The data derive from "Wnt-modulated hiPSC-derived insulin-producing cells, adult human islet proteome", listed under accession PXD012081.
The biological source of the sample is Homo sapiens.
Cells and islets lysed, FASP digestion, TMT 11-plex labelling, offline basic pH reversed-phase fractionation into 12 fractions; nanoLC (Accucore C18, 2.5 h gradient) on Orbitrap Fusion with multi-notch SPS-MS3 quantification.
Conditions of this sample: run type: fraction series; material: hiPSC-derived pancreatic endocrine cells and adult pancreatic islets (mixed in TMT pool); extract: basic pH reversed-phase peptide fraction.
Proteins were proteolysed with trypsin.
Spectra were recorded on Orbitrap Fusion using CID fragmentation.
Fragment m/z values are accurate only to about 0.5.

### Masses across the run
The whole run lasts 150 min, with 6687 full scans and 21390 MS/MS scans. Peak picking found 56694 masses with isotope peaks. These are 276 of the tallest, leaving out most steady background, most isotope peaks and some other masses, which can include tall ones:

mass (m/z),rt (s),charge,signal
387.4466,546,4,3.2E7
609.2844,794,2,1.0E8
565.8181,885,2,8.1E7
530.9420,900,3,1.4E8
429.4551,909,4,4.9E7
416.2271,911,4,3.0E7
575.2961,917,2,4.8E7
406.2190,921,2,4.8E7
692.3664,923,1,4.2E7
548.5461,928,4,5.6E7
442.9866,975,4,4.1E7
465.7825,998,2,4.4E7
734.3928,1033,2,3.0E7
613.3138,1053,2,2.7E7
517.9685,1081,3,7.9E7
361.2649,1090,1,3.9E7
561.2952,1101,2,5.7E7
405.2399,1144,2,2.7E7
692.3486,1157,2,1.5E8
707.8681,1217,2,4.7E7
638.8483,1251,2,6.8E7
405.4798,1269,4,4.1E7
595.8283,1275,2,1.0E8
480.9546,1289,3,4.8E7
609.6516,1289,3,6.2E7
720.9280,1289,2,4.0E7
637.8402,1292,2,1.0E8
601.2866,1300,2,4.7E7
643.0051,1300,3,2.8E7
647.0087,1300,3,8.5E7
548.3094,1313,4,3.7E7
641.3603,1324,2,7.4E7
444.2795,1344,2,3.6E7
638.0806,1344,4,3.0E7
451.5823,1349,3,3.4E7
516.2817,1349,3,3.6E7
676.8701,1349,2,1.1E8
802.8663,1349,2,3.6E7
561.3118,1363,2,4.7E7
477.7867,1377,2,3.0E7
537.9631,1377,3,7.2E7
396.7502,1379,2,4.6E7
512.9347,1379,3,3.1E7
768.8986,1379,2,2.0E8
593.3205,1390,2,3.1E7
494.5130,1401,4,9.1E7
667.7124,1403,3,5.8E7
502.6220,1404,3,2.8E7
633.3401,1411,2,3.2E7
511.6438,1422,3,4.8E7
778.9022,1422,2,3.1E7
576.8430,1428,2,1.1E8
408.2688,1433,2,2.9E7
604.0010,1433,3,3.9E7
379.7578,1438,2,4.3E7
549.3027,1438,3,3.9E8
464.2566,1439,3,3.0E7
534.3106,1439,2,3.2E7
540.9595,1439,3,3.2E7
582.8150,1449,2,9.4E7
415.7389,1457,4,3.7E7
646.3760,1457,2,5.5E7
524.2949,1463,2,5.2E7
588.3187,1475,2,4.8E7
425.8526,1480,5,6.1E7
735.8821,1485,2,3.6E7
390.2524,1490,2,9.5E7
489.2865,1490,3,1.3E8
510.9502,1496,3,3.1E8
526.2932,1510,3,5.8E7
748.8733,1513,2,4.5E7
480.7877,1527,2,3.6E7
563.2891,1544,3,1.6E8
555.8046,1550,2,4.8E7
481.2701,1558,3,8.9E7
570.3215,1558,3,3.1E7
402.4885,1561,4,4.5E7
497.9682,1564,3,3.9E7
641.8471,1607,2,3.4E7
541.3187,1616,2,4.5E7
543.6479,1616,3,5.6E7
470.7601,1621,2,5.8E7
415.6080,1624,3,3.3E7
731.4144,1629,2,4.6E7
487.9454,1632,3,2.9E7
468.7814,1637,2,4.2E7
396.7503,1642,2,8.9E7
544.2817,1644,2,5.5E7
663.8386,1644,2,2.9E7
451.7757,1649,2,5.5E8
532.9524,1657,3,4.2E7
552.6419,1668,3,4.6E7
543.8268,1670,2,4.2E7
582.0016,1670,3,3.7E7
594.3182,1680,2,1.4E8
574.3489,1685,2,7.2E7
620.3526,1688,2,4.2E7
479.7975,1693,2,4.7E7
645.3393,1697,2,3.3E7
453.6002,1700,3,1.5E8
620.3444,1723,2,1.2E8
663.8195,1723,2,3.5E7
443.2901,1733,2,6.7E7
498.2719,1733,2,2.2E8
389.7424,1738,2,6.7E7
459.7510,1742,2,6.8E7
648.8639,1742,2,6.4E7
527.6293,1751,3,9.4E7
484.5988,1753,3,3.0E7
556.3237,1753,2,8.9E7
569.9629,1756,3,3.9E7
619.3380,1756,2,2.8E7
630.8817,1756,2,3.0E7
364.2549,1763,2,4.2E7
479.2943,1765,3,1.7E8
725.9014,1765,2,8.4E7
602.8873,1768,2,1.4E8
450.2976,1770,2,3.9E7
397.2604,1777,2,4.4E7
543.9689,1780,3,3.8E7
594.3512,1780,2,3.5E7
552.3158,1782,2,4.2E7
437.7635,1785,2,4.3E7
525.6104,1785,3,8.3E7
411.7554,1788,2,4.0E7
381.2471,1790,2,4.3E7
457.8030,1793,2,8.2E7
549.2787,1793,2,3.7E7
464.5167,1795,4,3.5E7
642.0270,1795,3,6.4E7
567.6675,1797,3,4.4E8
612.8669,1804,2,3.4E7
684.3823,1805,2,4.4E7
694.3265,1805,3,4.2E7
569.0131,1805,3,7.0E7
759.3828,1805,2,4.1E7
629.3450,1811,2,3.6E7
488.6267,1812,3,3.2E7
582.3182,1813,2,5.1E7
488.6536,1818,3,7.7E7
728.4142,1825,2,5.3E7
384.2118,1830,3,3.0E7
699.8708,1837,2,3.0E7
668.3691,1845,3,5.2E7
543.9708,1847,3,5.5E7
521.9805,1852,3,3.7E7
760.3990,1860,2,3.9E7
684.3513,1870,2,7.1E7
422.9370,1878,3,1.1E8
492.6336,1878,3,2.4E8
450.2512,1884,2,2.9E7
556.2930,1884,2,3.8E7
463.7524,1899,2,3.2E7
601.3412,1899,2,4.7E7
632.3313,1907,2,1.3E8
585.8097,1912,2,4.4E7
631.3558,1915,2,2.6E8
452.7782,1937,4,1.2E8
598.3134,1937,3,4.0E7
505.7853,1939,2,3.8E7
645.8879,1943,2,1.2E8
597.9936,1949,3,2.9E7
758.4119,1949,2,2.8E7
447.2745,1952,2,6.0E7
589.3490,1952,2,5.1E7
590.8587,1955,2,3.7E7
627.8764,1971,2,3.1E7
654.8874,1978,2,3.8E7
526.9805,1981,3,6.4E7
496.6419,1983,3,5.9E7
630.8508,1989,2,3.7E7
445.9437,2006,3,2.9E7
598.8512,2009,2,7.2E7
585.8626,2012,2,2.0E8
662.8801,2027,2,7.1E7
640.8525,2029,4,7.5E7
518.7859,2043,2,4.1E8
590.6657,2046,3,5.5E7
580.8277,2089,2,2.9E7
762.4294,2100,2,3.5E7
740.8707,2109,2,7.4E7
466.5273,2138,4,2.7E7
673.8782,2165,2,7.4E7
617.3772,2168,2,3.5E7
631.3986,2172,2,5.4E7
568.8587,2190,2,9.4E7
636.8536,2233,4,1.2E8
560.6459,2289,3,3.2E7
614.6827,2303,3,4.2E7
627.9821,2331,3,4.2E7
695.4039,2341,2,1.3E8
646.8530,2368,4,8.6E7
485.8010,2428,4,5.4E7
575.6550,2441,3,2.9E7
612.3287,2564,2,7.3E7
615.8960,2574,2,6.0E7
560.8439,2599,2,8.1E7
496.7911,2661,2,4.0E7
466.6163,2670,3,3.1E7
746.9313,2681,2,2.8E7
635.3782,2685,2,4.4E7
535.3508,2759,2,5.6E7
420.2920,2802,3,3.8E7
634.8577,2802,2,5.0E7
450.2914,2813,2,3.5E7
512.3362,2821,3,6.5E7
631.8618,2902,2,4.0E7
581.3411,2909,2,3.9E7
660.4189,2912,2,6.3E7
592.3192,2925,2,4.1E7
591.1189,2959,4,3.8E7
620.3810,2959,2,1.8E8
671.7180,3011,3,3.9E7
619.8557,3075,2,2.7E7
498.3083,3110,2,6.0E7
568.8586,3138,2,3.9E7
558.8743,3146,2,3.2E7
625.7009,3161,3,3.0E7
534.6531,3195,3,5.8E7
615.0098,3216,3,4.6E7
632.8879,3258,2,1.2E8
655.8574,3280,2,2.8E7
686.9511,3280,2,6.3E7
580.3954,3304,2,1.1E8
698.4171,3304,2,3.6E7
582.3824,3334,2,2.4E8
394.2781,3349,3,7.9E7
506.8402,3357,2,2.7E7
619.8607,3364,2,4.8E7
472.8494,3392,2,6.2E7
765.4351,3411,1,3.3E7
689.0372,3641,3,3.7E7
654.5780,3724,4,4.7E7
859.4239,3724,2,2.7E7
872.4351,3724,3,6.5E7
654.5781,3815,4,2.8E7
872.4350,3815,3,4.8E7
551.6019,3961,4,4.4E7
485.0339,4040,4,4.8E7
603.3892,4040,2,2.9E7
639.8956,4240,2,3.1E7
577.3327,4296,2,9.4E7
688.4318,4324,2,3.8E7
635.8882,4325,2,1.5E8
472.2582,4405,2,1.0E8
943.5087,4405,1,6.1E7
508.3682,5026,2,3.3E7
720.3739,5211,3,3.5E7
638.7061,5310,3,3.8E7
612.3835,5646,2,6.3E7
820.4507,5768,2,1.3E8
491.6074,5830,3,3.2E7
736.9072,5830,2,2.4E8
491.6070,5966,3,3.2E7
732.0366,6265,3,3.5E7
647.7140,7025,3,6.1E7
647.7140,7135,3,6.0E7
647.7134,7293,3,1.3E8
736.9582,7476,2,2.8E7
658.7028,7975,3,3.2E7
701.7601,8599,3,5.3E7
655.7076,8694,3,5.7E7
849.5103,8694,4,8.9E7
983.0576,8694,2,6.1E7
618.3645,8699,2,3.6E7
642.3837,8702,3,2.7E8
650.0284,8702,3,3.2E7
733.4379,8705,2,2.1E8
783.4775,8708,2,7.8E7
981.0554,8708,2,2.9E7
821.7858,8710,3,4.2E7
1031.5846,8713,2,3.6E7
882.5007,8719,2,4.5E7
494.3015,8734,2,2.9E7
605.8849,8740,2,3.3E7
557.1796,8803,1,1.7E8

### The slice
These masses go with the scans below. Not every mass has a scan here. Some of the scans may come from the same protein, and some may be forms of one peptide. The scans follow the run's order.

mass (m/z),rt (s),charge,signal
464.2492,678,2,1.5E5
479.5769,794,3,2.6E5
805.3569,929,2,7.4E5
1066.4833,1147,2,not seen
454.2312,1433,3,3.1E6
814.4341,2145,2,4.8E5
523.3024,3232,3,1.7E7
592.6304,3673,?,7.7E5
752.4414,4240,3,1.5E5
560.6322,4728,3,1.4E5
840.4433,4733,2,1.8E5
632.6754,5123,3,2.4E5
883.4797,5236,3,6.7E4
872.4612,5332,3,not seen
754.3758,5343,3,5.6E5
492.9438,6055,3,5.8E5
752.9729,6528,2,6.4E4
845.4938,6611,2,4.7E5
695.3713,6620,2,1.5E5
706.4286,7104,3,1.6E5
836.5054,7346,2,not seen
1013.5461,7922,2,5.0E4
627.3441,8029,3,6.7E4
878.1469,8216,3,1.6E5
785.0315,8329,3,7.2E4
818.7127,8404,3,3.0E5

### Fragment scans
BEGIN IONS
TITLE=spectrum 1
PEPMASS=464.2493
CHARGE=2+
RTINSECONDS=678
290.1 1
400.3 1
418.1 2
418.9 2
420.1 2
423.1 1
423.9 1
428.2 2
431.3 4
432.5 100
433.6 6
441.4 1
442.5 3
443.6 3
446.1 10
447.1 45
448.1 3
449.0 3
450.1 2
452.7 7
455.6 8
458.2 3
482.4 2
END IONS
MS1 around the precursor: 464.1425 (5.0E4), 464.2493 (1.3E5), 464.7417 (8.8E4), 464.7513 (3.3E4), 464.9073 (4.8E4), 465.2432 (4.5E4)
Peak annotations: nothing assigned
Match: unknown

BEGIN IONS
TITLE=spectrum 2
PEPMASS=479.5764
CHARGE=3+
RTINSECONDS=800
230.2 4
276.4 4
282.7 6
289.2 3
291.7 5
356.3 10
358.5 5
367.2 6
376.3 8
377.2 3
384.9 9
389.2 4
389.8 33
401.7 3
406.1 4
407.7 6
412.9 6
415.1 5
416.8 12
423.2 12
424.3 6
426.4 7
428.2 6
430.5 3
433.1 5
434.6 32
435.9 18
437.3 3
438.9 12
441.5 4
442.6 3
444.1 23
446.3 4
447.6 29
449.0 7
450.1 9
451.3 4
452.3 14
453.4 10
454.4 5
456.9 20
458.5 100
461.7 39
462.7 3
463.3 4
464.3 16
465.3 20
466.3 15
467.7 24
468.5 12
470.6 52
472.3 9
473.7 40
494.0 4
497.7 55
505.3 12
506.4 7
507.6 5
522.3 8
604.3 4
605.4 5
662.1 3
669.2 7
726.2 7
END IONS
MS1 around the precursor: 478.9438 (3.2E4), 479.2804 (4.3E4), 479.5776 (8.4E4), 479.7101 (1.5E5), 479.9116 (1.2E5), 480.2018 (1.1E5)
Peak annotations: 356.3 b4++, 367.2 b1, 384.9 b5++, 423.2 y3, 428.2 y7++, 458.5 b6++, 473.7 parent-H2O+++, 505.3 y4-NH3, 522.3 y4, 669.2 y5, 726.2 y6
Match: [TMT6plex]-HSQEGM[Oxidation]VFTR
Est. probability: 0.99
Source protein: Putative RNA polymerase II subunit B1 CTD phosphatase RPAP2 (RPAP2, Q8IXW5)

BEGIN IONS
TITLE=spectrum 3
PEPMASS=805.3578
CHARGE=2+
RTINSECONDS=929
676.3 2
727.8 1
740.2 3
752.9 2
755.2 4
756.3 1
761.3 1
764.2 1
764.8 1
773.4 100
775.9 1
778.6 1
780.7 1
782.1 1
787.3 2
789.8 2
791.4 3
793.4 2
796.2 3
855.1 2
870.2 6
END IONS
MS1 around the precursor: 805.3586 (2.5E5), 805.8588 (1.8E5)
Peak annotations: 740.2 y4, 755.2 b4, 756.3 b4 iso1, 855.1 y5, 870.2 b5
Match: [TMT6plex]-YC[Carbamidomethyl]SDDC[Carbamidomethyl]GM[Oxidation]K[TMT6plex]
Est. probability: 0.90
Source protein: CXXC-type zinc finger protein 1 (CXXC1, Q9P0U4)

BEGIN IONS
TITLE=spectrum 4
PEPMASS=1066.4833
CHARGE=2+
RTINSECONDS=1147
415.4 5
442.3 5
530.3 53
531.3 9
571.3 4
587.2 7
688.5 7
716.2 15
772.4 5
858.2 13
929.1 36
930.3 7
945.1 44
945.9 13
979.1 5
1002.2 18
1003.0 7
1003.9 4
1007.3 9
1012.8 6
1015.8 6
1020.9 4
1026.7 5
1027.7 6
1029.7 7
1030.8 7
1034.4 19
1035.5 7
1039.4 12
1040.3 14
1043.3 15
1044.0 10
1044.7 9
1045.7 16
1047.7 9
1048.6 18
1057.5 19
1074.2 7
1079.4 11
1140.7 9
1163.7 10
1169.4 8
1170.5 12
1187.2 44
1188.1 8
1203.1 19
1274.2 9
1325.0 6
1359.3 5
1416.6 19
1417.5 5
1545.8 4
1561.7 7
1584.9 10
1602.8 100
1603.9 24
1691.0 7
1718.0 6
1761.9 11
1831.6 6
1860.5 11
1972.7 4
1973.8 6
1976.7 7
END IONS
Peak annotations: 442.3 y4, 571.3 y5, 587.2 b4, 716.2 b5, 858.2 y8, 929.1 y9, 945.1 b8, 945.9 b8 iso1, 1040.3 y10-H2O, 1057.5 parent-H2O++, 1074.2 b9, 1169.4 y11-H2O, 1187.2 y11, 1188.1 y11 iso1, 1203.1 b10, 1274.2 b11, 1359.3 y13, 1416.6 y14, 1417.5 y14 iso1, 1602.8 y16, 1603.9 y16 iso1, 1831.6 y18, 1860.5 b17
Match: [TMT6plex]-ANDGEGGDEEAGTEEAVPR
Est. probability: 0.99
Source protein: Cdc42 effector protein 4 (CDC42EP4, Q9H3Q1)

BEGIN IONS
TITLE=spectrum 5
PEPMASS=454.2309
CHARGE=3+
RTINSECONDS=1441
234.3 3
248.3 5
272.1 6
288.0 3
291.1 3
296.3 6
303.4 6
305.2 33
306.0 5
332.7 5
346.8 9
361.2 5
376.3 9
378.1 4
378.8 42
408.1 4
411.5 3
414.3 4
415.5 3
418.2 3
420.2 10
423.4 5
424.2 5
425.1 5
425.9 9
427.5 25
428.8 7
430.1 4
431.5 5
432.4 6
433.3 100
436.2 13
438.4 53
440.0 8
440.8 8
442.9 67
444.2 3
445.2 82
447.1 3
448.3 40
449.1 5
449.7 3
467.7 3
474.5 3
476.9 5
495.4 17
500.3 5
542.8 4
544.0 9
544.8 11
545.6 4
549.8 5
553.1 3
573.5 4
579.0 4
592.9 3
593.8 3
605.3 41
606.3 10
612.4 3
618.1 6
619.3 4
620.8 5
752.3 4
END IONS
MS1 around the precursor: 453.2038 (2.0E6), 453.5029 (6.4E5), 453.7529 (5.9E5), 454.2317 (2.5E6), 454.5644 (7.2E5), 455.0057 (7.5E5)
Peak annotations: 305.2 b3++, 361.2 y2, 378.8 b4++, 427.5 b5++, 448.3 parent-H2O+++, 495.4 b2, 605.3 y4, 606.3 y4 iso1, 752.3 y5
Match: [TMT6plex]-QHNM[Oxidation]PFWR
Est. probability: 0.98
Source protein: Protein phosphatase EYA3 (EYA3, Q99504) (or a close relative)

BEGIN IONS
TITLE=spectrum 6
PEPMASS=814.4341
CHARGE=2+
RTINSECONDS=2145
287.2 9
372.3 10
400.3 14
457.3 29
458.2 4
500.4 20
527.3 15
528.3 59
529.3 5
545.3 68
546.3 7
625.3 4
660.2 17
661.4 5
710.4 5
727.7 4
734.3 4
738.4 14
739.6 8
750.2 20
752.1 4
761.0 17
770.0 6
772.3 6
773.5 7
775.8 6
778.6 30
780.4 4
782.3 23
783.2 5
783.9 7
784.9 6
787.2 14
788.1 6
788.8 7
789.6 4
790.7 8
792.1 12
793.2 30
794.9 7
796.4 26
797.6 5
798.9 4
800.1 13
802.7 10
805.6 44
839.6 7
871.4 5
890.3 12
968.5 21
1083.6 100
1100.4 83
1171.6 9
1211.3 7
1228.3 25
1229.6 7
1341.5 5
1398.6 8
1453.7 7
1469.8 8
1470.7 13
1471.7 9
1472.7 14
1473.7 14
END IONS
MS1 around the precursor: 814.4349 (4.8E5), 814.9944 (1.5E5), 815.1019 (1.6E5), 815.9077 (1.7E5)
Peak annotations: 287.2 b1, 372.3 a2, 400.3 b2, 457.3 b3, 458.2 b3 iso1, 500.4 a4, 527.3 y4-H2O, 528.3 b4, 529.3 b4 iso1, 545.3 y4, 546.3 y4 iso1, 625.3 b5, 660.2 y5, 661.4 y5 iso1, 710.4 a6, 738.4 b6, 739.6 b6 iso1, 772.3 y6-NH3, 805.6 parent-H2O++, 839.6 b7, 890.3 y7, 968.5 b8, 1083.6 b9, 1100.4 y9, 1171.6 y10, 1453.7 b12
Match: [TMT6plex]-GLGAPLTEDQQNR
Est. probability: 0.99
Source protein: TRIO and F-actin-binding protein (TRIOBP, Q9H2D6)

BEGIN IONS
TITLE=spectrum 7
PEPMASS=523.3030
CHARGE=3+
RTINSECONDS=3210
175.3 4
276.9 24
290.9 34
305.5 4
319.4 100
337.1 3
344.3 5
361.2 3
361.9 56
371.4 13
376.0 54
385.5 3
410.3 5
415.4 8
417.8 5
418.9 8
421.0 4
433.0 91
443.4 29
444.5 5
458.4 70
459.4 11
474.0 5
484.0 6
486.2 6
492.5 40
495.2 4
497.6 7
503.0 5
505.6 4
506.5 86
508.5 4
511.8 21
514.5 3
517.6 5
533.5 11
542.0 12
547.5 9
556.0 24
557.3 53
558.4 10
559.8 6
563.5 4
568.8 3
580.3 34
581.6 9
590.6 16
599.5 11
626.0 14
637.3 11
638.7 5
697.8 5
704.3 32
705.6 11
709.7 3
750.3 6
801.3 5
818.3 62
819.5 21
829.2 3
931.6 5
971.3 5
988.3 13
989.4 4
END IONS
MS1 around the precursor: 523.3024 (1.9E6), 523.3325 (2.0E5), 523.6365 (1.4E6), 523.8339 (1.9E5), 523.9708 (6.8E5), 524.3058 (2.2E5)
Peak annotations: 175.3 y1, 290.9 b3++, 319.4 b4++, 371.4 y3, 376.0 b5++ or y10+++, 415.4 a2, 433.0 b6++, 443.4 b2, 444.5 b2 iso1, 458.4 y4, 459.4 y4 iso1, 506.5 b7++, 556.0 b8++, 557.3 y5, 558.4 y5 iso1, 580.3 b3, 590.6 b9-H2O++, 599.5 b9++, 637.3 b4, 704.3 y6, 750.3 b5, 818.3 y7, 819.5 y7 iso1, 931.6 y8, 988.3 y9, 989.4 y9 iso1
Match: [TMT6plex]-NVHGINFVSPVR
Est. probability: 0.99
Source protein: Dipeptidyl peptidase 1 (CTSC, P53634)

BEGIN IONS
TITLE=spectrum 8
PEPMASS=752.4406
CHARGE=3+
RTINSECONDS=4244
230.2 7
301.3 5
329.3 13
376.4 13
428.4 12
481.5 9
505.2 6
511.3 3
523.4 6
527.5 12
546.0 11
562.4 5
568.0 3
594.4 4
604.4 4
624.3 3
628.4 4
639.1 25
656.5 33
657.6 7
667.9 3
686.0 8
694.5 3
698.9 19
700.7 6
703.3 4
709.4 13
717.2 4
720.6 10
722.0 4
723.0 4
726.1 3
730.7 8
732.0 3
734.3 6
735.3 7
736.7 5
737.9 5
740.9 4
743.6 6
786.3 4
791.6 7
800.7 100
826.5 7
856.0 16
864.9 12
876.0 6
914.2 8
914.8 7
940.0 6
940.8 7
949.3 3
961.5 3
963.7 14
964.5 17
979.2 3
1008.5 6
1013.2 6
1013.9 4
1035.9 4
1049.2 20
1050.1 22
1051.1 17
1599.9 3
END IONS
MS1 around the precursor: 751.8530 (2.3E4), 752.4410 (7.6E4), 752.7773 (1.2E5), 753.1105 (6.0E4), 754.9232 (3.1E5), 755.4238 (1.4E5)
Peak annotations: 301.3 a1, 329.3 b1, 376.4 y1, 428.4 b2, 481.5 b7-H2O++ or y4++, 527.5 b3, 546.0 y5++, 628.4 a4, 639.1 y7++ or b10-H2O++, 656.5 b4, 657.6 b4 iso1, 694.5 y8-H2O++, 791.6 y10-H2O++, 800.7 y10++, 826.5 b11++, 856.0 y11-H2O++, 864.9 y11++, 914.8 y12++, 940.8 b13++, 964.5 y13++, 1599.9 y10
Match: [TMT6plex]-VVVEPPEGEEK[TMT6plex]VEK[TMT6plex]
Est. probability: 0.99
Source protein: Chromodomain-helicase-DNA-binding protein 4 (CHD4, Q14839)

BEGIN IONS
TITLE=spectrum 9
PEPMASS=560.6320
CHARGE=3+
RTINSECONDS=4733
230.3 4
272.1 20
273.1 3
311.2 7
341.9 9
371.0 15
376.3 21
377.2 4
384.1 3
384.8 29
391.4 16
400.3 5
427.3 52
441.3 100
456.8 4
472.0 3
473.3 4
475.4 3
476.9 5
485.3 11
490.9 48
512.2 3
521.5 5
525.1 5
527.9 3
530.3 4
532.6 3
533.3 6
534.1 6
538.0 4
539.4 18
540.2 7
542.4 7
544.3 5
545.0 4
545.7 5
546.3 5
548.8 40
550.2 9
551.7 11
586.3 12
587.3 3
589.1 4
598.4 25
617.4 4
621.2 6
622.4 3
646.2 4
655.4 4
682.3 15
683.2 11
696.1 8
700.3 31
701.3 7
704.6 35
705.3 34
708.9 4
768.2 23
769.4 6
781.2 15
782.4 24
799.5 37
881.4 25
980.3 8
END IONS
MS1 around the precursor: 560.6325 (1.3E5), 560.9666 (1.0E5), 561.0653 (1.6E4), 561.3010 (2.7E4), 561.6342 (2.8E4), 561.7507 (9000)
Peak annotations: 272.1 y2, 341.9 y6-H2O++, 371.0 y3, 384.8 b4++, 391.4 y7-H2O++, 400.3 y7++, 441.3 b5++, 456.8 y8++, 485.3 y4, 490.9 b6++, 530.3 y9++, 586.3 y5, 587.3 y5 iso1, 598.4 b8++, 621.2 b3, 622.4 b3 iso1, 655.4 b9++, 682.3 y6-H2O, 700.3 y6, 701.3 y6 iso1, 704.6 b10++, 768.2 b4, 769.4 b4 iso1, 782.4 y7-NH3, 799.5 y7, 881.4 b5, 980.3 b6
Match: [TMT6plex]-M[Oxidation]PM[Oxidation]FIVNTNVPR
Est. probability: 0.99
Source protein: Macrophage migration inhibitory factor (MIF, P14174)

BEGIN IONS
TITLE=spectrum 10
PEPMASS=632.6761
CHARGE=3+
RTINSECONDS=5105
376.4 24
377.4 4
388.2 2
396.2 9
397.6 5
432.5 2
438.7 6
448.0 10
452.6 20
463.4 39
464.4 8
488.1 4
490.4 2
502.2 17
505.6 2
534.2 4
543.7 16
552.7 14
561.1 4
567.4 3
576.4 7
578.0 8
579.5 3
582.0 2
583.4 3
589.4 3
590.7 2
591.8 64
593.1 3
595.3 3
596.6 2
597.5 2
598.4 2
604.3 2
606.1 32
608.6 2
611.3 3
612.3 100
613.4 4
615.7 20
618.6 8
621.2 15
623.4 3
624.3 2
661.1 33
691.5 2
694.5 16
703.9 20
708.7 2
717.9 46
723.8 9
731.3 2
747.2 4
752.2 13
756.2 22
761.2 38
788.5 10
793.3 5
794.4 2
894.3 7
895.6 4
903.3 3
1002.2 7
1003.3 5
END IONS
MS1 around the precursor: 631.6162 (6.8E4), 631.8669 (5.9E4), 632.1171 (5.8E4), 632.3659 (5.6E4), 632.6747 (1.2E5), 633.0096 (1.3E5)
Peak annotations: 376.4 y1, 377.4 y1 iso1, 396.2 b4++, 448.0 y6++, 452.6 b5++, 463.4 y2, 464.4 y2 iso1, 502.2 b6++, 552.7 b7++, 576.4 y3, 618.6 y9++, 661.1 b9++, 752.2 b11-H2O++, 761.2 b11++
Match: [TMT6plex]-HFM[Oxidation]ELVTC[Carbamidomethyl]GLSK[TMT6plex]
Est. probability: 0.99
Source protein: Small ribosomal subunit protein mS31 (MRPS31, Q92665)

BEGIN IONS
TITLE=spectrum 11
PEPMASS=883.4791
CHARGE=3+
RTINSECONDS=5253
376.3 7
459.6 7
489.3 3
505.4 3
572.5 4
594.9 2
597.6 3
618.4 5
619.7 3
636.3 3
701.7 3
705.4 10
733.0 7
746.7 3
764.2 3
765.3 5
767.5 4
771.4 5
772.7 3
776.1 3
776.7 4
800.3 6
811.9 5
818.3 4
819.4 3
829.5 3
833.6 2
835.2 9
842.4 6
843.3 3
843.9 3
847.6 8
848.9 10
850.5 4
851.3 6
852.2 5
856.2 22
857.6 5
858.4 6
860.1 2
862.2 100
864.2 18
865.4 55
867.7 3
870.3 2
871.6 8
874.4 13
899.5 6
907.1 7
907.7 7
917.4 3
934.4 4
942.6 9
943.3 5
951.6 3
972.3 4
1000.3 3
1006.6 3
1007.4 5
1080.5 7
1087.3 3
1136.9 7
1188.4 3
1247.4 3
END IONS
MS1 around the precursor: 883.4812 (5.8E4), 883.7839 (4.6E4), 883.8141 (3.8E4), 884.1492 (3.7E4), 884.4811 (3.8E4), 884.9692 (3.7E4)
Peak annotations: 376.3 y1, 489.3 y2, 636.3 y3, 733.0 b9++, 764.2 y4, 835.2 y5, 848.9 b11-H2O++, 934.4 y6, 942.6 b13++
Match: [TMT6plex]-NK[TMT6plex]TDYTGPESYVAQM[Oxidation]IK[TMT6plex]
Est. probability: 0.99
Source protein: Inositol 1,4,5-trisphosphate-gated calcium channel ITPR3 (ITPR3, Q14573)

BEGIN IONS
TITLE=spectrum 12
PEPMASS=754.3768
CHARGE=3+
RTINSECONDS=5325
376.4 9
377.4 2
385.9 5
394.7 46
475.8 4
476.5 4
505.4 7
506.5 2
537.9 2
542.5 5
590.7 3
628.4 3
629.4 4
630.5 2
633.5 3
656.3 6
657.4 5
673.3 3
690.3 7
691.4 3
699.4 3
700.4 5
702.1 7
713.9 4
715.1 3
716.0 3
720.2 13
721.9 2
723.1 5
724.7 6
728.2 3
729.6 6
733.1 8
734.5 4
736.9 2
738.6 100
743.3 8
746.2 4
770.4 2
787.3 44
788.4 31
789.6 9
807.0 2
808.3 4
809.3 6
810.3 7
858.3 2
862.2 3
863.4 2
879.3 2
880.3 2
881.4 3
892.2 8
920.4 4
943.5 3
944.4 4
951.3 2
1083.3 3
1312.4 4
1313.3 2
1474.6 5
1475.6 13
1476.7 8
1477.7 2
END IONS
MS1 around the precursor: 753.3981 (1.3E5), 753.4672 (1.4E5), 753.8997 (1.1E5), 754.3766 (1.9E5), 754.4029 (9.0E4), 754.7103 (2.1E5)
Peak annotations: 376.4 y1, 377.4 y1 iso1, 394.7 y5++, 633.5 y3, 656.3 b9++, 673.3 y4-NH3, 690.3 y4, 691.4 y4 iso1, 700.4 y10++, 733.1 b4, 787.3 y5, 943.5 b14++, 1474.6 b10
Match: [TMT6plex]-IQFDEGYDNYPGQEK[TMT6plex]
Est. probability: 0.99
Source protein: Small ribosomal subunit protein mS31 (MRPS31, Q92665)

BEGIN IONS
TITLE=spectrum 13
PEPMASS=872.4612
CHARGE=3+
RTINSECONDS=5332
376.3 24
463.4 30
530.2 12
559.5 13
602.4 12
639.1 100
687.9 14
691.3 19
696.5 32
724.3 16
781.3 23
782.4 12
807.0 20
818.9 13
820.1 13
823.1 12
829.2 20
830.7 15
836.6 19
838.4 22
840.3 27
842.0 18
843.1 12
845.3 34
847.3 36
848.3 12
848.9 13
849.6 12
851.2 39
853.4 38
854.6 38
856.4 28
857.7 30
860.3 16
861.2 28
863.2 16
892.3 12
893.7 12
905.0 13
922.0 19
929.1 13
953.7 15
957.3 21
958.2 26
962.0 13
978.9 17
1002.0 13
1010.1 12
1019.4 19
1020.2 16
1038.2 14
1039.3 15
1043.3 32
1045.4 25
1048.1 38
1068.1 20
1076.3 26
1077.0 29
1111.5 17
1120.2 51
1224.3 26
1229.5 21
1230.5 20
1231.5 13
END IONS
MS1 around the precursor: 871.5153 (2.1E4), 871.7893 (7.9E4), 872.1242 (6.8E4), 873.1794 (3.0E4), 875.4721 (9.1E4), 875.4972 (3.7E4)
Peak annotations: 376.3 y1, 602.4 b3, 696.5 y11++, 724.3 y4, 781.3 y5, 892.3 y6-NH3, 1120.2 b19++, 1224.3 b9
Match: [TMT6plex]-VLC[Carbamidomethyl]FDSTTAPVANTQGPNHK[TMT6plex]
Est. probability: 0.35
Alternatives: none of these - 0.65
Source protein: Protein NPAT (NPAT, Q14207), if the peptide is right

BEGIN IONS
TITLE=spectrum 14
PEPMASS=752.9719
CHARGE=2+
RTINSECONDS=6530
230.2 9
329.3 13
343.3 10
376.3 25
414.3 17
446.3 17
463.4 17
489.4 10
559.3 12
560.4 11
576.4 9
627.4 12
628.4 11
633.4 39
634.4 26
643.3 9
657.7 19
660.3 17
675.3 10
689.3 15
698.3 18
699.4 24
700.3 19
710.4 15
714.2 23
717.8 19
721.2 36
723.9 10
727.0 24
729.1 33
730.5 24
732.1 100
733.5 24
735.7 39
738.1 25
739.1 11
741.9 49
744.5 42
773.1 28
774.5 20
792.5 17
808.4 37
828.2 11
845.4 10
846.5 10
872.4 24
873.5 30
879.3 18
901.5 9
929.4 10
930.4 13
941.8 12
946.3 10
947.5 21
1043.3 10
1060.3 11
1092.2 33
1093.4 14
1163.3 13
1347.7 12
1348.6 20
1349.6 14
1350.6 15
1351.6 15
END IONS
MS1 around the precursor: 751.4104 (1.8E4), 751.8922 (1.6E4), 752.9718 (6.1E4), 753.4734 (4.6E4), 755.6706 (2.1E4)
Peak annotations: 376.3 y1, 446.3 b2 or y2-NH3, 463.4 y2, 559.3 b3, 576.4 y3, 633.4 y4, 660.3 b4, 732.1 y5, 845.4 y6, 872.4 b6, 929.4 b7, 946.3 y7
Match: [TMT6plex]-SEITLVGISK[TMT6plex]
Est. probability: 0.99
Source protein: Putative RNA polymerase II subunit B1 CTD phosphatase RPAP2 (RPAP2, Q8IXW5)

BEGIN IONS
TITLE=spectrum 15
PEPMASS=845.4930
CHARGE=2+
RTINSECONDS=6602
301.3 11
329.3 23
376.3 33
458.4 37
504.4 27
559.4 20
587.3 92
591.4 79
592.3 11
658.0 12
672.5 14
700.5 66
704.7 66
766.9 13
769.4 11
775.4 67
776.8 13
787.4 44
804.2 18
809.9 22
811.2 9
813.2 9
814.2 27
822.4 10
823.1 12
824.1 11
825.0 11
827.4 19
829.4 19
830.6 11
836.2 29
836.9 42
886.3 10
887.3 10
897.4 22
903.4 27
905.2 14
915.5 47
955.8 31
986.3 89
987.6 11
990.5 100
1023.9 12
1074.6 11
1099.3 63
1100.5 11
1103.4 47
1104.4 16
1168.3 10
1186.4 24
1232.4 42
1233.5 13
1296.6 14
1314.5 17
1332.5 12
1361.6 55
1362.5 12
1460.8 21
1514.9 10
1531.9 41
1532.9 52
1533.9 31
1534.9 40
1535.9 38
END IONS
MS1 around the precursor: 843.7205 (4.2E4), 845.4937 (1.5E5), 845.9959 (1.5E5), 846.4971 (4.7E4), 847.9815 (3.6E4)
Peak annotations: 301.3 a1, 329.3 b1, 376.3 y1, 458.4 b2, 504.4 y2, 559.4 a3, 587.3 b3, 591.4 y3, 592.3 y3 iso1, 672.5 a4 or y10-H2O++, 700.5 b4, 704.7 y4, 769.4 b5-H2O, 775.4 y5, 787.4 b5, 897.4 b6-H2O, 903.4 y6, 915.5 b6, 986.3 b7, 990.5 y7, 1099.3 b8, 1100.5 b8 iso1, 1103.4 y8, 1104.4 y8 iso1, 1232.4 y9, 1233.5 y9 iso1, 1296.6 b10-H2O, 1314.5 b10, 1361.6 y10, 1362.5 y10 iso1
Match: [TMT6plex]-VEELSQALSQK[TMT6plex]
Est. probability: 0.99
Source protein: Golgin subfamily B member 1 (GOLGB1, Q14789)

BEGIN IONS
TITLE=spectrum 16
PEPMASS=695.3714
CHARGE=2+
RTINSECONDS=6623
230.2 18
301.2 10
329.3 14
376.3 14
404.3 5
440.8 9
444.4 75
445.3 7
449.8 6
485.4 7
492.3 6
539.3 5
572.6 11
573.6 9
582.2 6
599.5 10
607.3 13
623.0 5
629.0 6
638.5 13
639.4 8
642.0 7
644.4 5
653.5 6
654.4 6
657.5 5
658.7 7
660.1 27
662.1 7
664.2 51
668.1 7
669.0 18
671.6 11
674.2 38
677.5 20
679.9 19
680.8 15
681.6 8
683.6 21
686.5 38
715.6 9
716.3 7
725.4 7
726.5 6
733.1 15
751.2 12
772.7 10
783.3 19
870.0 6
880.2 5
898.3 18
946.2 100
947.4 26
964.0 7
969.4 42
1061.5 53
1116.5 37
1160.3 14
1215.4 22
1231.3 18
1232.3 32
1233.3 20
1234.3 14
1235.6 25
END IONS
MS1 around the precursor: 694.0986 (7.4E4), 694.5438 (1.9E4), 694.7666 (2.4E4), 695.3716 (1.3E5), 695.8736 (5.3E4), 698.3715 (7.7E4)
Peak annotations: 301.2 a1, 329.3 b1, 444.4 b2, 445.3 b2 iso1, 492.3 y4, 607.3 b3, 664.2 b4, 686.5 parent-H2O++, 751.2 b5, 783.3 y7, 880.2 b6-H2O, 898.3 b6, 946.2 y8, 947.4 y8 iso1, 969.4 b7, 1061.5 y9, 1116.5 b8, 1215.4 b9
Match: [TMT6plex]-VDYGSFAFVR
Est. probability: 0.99
Source protein: Mitogen-activated protein kinase kinase kinase 4 (MAP3K4, Q9Y6R4)

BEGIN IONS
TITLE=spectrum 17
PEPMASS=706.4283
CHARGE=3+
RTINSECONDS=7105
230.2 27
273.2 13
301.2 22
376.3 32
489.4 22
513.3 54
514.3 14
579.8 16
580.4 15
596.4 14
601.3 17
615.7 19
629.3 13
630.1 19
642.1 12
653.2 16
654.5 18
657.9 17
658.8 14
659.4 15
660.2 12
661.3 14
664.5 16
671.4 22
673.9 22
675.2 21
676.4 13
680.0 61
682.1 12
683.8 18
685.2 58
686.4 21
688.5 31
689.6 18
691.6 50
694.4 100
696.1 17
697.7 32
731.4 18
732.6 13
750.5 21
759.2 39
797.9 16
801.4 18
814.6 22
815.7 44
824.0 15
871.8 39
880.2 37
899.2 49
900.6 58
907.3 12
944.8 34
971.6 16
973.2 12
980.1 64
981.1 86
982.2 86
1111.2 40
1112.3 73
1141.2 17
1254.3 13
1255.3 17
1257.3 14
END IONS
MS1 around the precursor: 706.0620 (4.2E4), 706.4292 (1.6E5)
Peak annotations: 376.3 y1, 489.4 y2, 579.8 b6++, 601.3 b3, 629.3 b7++, 659.4 y7++, 694.4 b8++, 731.4 y4, 759.2 y9++, 801.4 b5, 824.0 y10++, 871.8 b11++, 880.2 y11++
Match: [TMT6plex]-EIEAEK[TMT6plex]VELELK[TMT6plex]
Est. probability: 0.99
Source protein: Golgin subfamily B member 1 (GOLGB1, Q14789)

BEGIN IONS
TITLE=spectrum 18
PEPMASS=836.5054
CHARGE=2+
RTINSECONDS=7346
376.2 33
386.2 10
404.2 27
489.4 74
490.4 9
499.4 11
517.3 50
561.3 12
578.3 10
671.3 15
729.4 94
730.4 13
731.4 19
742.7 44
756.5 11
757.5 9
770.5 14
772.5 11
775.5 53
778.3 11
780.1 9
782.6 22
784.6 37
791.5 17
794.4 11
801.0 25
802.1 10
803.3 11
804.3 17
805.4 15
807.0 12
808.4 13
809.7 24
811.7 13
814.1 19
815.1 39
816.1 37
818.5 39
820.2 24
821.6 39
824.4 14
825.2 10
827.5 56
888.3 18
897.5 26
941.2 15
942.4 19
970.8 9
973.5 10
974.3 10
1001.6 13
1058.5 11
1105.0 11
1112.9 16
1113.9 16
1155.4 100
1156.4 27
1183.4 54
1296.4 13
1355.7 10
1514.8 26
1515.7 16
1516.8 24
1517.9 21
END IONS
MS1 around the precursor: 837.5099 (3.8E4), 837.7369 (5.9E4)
Peak annotations: 376.2 y1 or a2, 386.2 b2-H2O, 404.2 b2, 489.4 y2, 490.4 y2 iso1, 517.3 b3, 578.3 y9++, 671.3 b5, 756.5 a6, 775.5 y5, 784.6 b6, 827.5 parent-H2O++, 897.5 b7, 1001.6 y7, 1058.5 y8, 1355.7 y11
Match: [TMT6plex]-SSLPGLIGNDIK[TMT6plex]
Est. probability: 0.99
Source protein: Ribosome-releasing factor 2, mitochondrial (GFM2, Q969S9)

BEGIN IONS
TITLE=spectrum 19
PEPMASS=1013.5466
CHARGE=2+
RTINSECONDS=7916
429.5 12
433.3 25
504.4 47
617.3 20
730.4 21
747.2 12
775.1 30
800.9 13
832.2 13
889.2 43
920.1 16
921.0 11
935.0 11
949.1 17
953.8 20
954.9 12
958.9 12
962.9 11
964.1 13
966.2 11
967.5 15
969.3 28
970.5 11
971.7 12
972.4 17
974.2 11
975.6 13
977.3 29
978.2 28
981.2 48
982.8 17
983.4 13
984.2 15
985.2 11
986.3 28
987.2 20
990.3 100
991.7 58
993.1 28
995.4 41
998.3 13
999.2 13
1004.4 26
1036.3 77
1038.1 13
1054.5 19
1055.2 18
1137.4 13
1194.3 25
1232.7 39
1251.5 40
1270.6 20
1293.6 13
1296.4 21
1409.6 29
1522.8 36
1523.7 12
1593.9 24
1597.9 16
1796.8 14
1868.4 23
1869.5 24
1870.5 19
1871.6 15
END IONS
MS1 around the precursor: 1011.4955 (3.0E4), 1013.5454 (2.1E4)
Peak annotations: 433.3 y2, 504.4 y3, 617.3 y4, 730.4 y5, 747.2 a5, 775.1 b5, 832.2 b6, 889.2 b7, 990.3 y7, 1004.4 parent-H2O++, 1036.3 b8, 1137.4 y8, 1251.5 y10, 1296.4 b10, 1409.6 b11, 1522.8 b12, 1523.7 b12 iso1, 1597.9 y13
Match: [TMT6plex]-AQGC[Carbamidomethyl]EGGFPYLIAGK[TMT6plex]
Est. probability: 0.99
Source protein: Dipeptidyl peptidase 1 (CTSC, P53634)

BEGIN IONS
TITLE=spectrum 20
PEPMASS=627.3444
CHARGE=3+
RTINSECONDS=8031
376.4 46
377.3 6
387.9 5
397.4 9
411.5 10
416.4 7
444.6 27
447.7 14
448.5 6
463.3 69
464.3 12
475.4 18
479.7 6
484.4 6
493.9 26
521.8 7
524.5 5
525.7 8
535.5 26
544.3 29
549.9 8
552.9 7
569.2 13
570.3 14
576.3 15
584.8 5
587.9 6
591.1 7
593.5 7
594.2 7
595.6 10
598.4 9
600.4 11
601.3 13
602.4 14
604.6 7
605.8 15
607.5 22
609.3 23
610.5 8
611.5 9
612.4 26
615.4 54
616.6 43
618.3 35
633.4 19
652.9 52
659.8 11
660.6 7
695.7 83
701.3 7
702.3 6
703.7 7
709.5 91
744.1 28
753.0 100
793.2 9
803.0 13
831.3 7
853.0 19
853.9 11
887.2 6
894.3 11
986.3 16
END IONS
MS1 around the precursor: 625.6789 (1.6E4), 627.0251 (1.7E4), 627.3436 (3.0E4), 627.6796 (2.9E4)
Relative to scan 10, this peptide measures about 16.00 Da lighter. The peaks in common include scan 10's y1, y2, y3, y6++ and y9++. Moved by the same mass, divided by the ion's charge: scan 10's b4++ to 387.9, b6++ to 493.9, b7++ to 544.3, b9++ to 652.9, b11++ to 753.0.
Peak annotations: 376.4 y1, 377.3 y1 iso1, 387.9 b4++, 397.4 y5++, 447.7 y6++, 463.3 y2, 464.3 y2 iso1, 493.9 b6++, 544.3 b7++, 576.3 y3, 615.4 b8-H2O++ or y4-H2O, 618.3 y9++, 633.4 y4, 652.9 b9++, 709.5 b10++, 753.0 b11++, 793.2 y5, 894.3 y6, 986.3 b6
Match: [TMT6plex]-HFMELVTC[Carbamidomethyl]GLSK[TMT6plex]
Est. probability: 0.99
Source protein: Small ribosomal subunit protein mS31 (MRPS31, Q92665)

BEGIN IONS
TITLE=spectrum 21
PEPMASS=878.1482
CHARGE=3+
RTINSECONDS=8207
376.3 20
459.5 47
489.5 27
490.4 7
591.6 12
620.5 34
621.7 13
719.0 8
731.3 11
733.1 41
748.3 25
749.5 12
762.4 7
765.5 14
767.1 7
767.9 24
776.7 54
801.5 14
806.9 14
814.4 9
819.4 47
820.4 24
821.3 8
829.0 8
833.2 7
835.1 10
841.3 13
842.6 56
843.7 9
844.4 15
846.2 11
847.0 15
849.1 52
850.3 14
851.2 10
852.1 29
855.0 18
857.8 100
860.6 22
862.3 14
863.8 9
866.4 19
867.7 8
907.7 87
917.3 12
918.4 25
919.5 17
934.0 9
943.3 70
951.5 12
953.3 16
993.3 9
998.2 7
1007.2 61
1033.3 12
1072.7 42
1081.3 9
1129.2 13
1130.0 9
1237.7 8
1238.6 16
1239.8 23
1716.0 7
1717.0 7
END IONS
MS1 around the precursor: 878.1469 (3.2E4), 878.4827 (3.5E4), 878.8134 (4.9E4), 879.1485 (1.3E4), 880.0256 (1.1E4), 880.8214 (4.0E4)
Relative to scan 11, this peptide measures about 15.99 Da lighter. The peaks in common include scan 11's b9++, y1 and y2. Moved by the same mass: that scan's y3 to 620.5, y4 to 748.3, y5 to 819.4, y6 to 918.4.
Peak annotations: 376.3 y1, 459.5 b4++ or y6++, 489.5 y2, 490.4 y2 iso1, 591.6 b6++, 620.5 y3, 731.3 y4-NH3, 733.1 b9++, 748.3 y4, 749.5 y4 iso1, 776.7 y12++ or b10++, 801.5 y5-H2O, 819.4 y5, 820.4 y5 iso1, 849.1 b11-H2O++, 857.8 b11++, 907.7 b12++, 917.3 b4, 918.4 y6, 919.5 y6 iso1, 934.0 b13-H2O++, 943.3 b13++, 998.2 b14-H2O++, 1007.2 b14++, 1072.7 b15++, 1081.3 y7, 1129.2 b16++, 1238.6 b7, 1716.0 y13, 1717.0 y13 iso1
Match: [TMT6plex]-NK[TMT6plex]TDYTGPESYVAQMIK[TMT6plex]
Est. probability: 0.99
Source protein: Inositol 1,4,5-trisphosphate-gated calcium channel ITPR3 (ITPR3, Q14573)

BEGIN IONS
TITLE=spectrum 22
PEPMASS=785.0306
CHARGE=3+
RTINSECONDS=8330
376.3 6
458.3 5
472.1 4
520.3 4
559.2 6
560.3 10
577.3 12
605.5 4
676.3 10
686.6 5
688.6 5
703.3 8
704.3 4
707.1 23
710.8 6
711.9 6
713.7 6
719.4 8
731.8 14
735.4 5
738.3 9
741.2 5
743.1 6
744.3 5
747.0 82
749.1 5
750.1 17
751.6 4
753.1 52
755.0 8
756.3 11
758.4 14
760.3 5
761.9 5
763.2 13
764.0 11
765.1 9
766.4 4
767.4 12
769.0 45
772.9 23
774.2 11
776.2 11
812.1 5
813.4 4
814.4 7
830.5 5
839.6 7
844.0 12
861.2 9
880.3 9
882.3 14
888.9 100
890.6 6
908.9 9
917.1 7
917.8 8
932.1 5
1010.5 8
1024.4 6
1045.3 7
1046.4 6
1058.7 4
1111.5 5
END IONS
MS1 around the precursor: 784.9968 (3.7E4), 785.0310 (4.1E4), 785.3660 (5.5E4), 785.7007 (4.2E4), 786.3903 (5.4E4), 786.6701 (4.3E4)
Peak annotations: 520.3 y4, 559.2 y5-H2O, 577.3 y5, 605.5 b3, 676.3 y6, 719.4 b4, 747.0 b10++, 861.2 y8, 882.3 b5, 888.9 b13++, 917.8 b14++, 1010.5 b15++
Match: [TMT6plex]-VYINYYDM[Oxidation]NAANVGWNNS
Est. probability: 0.90
Source protein: Macrophage migration inhibitory factor (MIF, P14174)

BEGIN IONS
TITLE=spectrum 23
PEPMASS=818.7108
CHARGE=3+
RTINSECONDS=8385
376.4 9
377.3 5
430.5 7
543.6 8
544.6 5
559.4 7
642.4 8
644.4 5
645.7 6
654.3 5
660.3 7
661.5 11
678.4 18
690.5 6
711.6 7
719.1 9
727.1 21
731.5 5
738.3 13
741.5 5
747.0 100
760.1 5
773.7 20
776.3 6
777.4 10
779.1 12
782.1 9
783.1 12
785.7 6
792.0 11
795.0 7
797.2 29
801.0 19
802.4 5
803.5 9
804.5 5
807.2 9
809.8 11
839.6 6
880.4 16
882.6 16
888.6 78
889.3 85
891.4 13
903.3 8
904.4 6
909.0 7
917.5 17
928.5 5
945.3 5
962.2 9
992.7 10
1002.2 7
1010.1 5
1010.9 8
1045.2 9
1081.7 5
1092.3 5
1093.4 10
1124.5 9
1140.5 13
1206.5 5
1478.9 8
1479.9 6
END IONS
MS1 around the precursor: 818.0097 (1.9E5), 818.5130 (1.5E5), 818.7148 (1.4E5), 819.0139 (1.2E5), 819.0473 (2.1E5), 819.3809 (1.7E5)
Against scan 22, this peptide measures about 101.04 Da heavier. Recurring here: that scan's b5, b10++, b13++, b14++ and b15++. Moved by the same mass: that scan's y5 to 678.4 (y6 here), y6 to 777.4 (y7 here), y8 to 962.2 (y9 here).
Peak annotations: 660.3 y6-H2O, 678.4 y6, 711.6 b9++, 747.0 b10++, 773.7 b11-H2O++, 777.4 y7, 839.6 b12++, 882.6 b5, 889.3 b13++, 891.4 y8, 917.5 b14++, 962.2 y9, 1010.9 b15++, 1124.5 b17++
Match: [TMT6plex]-VYINYYDM[Oxidation]NAANVGWNNST
Est. probability: 0.90
Source protein: Macrophage migration inhibitory factor (MIF, P14174)

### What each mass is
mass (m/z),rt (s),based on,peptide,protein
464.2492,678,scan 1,no label,-
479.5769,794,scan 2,[TMT6plex]-HSQEGM[Oxidation]VFTR,RPAP2
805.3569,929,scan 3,[TMT6plex]-YC[Carbamidomethyl]SDDC[Carbamidomethyl]GM[Oxidation]K[TMT6plex],CXXC1
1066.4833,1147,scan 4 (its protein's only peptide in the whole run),[TMT6plex]-ANDGEGGDEEAGTEEAVPR,CDC42EP4 (rests on one peptide)
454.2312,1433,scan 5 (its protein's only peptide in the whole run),[TMT6plex]-QHNM[Oxidation]PFWR,EYA3 (or a close relative) (rests on one peptide)
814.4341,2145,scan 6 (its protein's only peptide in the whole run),[TMT6plex]-GLGAPLTEDQQNR,TRIOBP (rests on one peptide)
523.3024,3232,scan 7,[TMT6plex]-NVHGINFVSPVR,CTSC
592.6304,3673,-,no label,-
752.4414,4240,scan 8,[TMT6plex]-VVVEPPEGEEK[TMT6plex]VEK[TMT6plex],CHD4
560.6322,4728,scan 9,[TMT6plex]-M[Oxidation]PM[Oxidation]FIVNTNVPR,MIF
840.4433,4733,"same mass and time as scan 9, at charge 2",[TMT6plex]-M[Oxidation]PM[Oxidation]FIVNTNVPR,MIF
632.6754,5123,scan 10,[TMT6plex]-HFM[Oxidation]ELVTC[Carbamidomethyl]GLSK[TMT6plex],MRPS31
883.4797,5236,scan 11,[TMT6plex]-NK[TMT6plex]TDYTGPESYVAQM[Oxidation]IK[TMT6plex],ITPR3
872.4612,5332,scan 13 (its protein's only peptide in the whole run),[TMT6plex]-VLC[Carbamidomethyl]FDSTTAPVANTQGPNHK[TMT6plex] (only a guess),"NPAT, if the peptide is right (rests on one peptide)"
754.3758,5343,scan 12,[TMT6plex]-IQFDEGYDNYPGQEK[TMT6plex],MRPS31
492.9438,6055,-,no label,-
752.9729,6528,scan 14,[TMT6plex]-SEITLVGISK[TMT6plex],RPAP2
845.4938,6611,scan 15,[TMT6plex]-VEELSQALSQK[TMT6plex],GOLGB1
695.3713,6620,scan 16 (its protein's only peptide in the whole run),[TMT6plex]-VDYGSFAFVR,MAP3K4 (rests on one peptide)
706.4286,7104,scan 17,[TMT6plex]-EIEAEK[TMT6plex]VELELK[TMT6plex],GOLGB1
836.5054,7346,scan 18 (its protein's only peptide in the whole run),[TMT6plex]-SSLPGLIGNDIK[TMT6plex],GFM2 (rests on one peptide)
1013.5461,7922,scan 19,[TMT6plex]-AQGC[Carbamidomethyl]EGGFPYLIAGK[TMT6plex],CTSC
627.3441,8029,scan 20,[TMT6plex]-HFMELVTC[Carbamidomethyl]GLSK[TMT6plex],MRPS31
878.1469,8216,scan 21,[TMT6plex]-NK[TMT6plex]TDYTGPESYVAQMIK[TMT6plex],ITPR3
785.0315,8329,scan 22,[TMT6plex]-VYINYYDM[Oxidation]NAANVGWNNS,MIF
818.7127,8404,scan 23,[TMT6plex]-VYINYYDM[Oxidation]NAANVGWNNST,MIF

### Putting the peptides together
- Scans 2 and 14: 2 peptides of Putative RNA polymerase II subunit B1 CTD phosphatase RPAP2 (RPAP2, Q8IXW5). These scans cover residues 322-331 and 573-582 of its 612 residues.
- Scans 7 and 19: 2 peptides of Dipeptidyl peptidase 1 (CTSC, P53634). These scans cover residues 239-250 and 295-309 of its 463 residues.
- Scans 9, 22 and 23: 3 peptides of Macrophage migration inhibitory factor (MIF, P14174). These scans cover residues 1-12 and 95-113 of its 115 residues.
- Scans 10, 12 and 20: 2 peptides of Small ribosomal subunit protein mS31 (MRPS31, Q92665). These scans cover residues 226-240 and 349-360 of its 395 residues.
- Scans 15 and 17: 2 peptides of Golgin subfamily B member 1 (GOLGB1, Q14789). These scans cover residues 861-871 and 1313-1324 of its 3259 residues.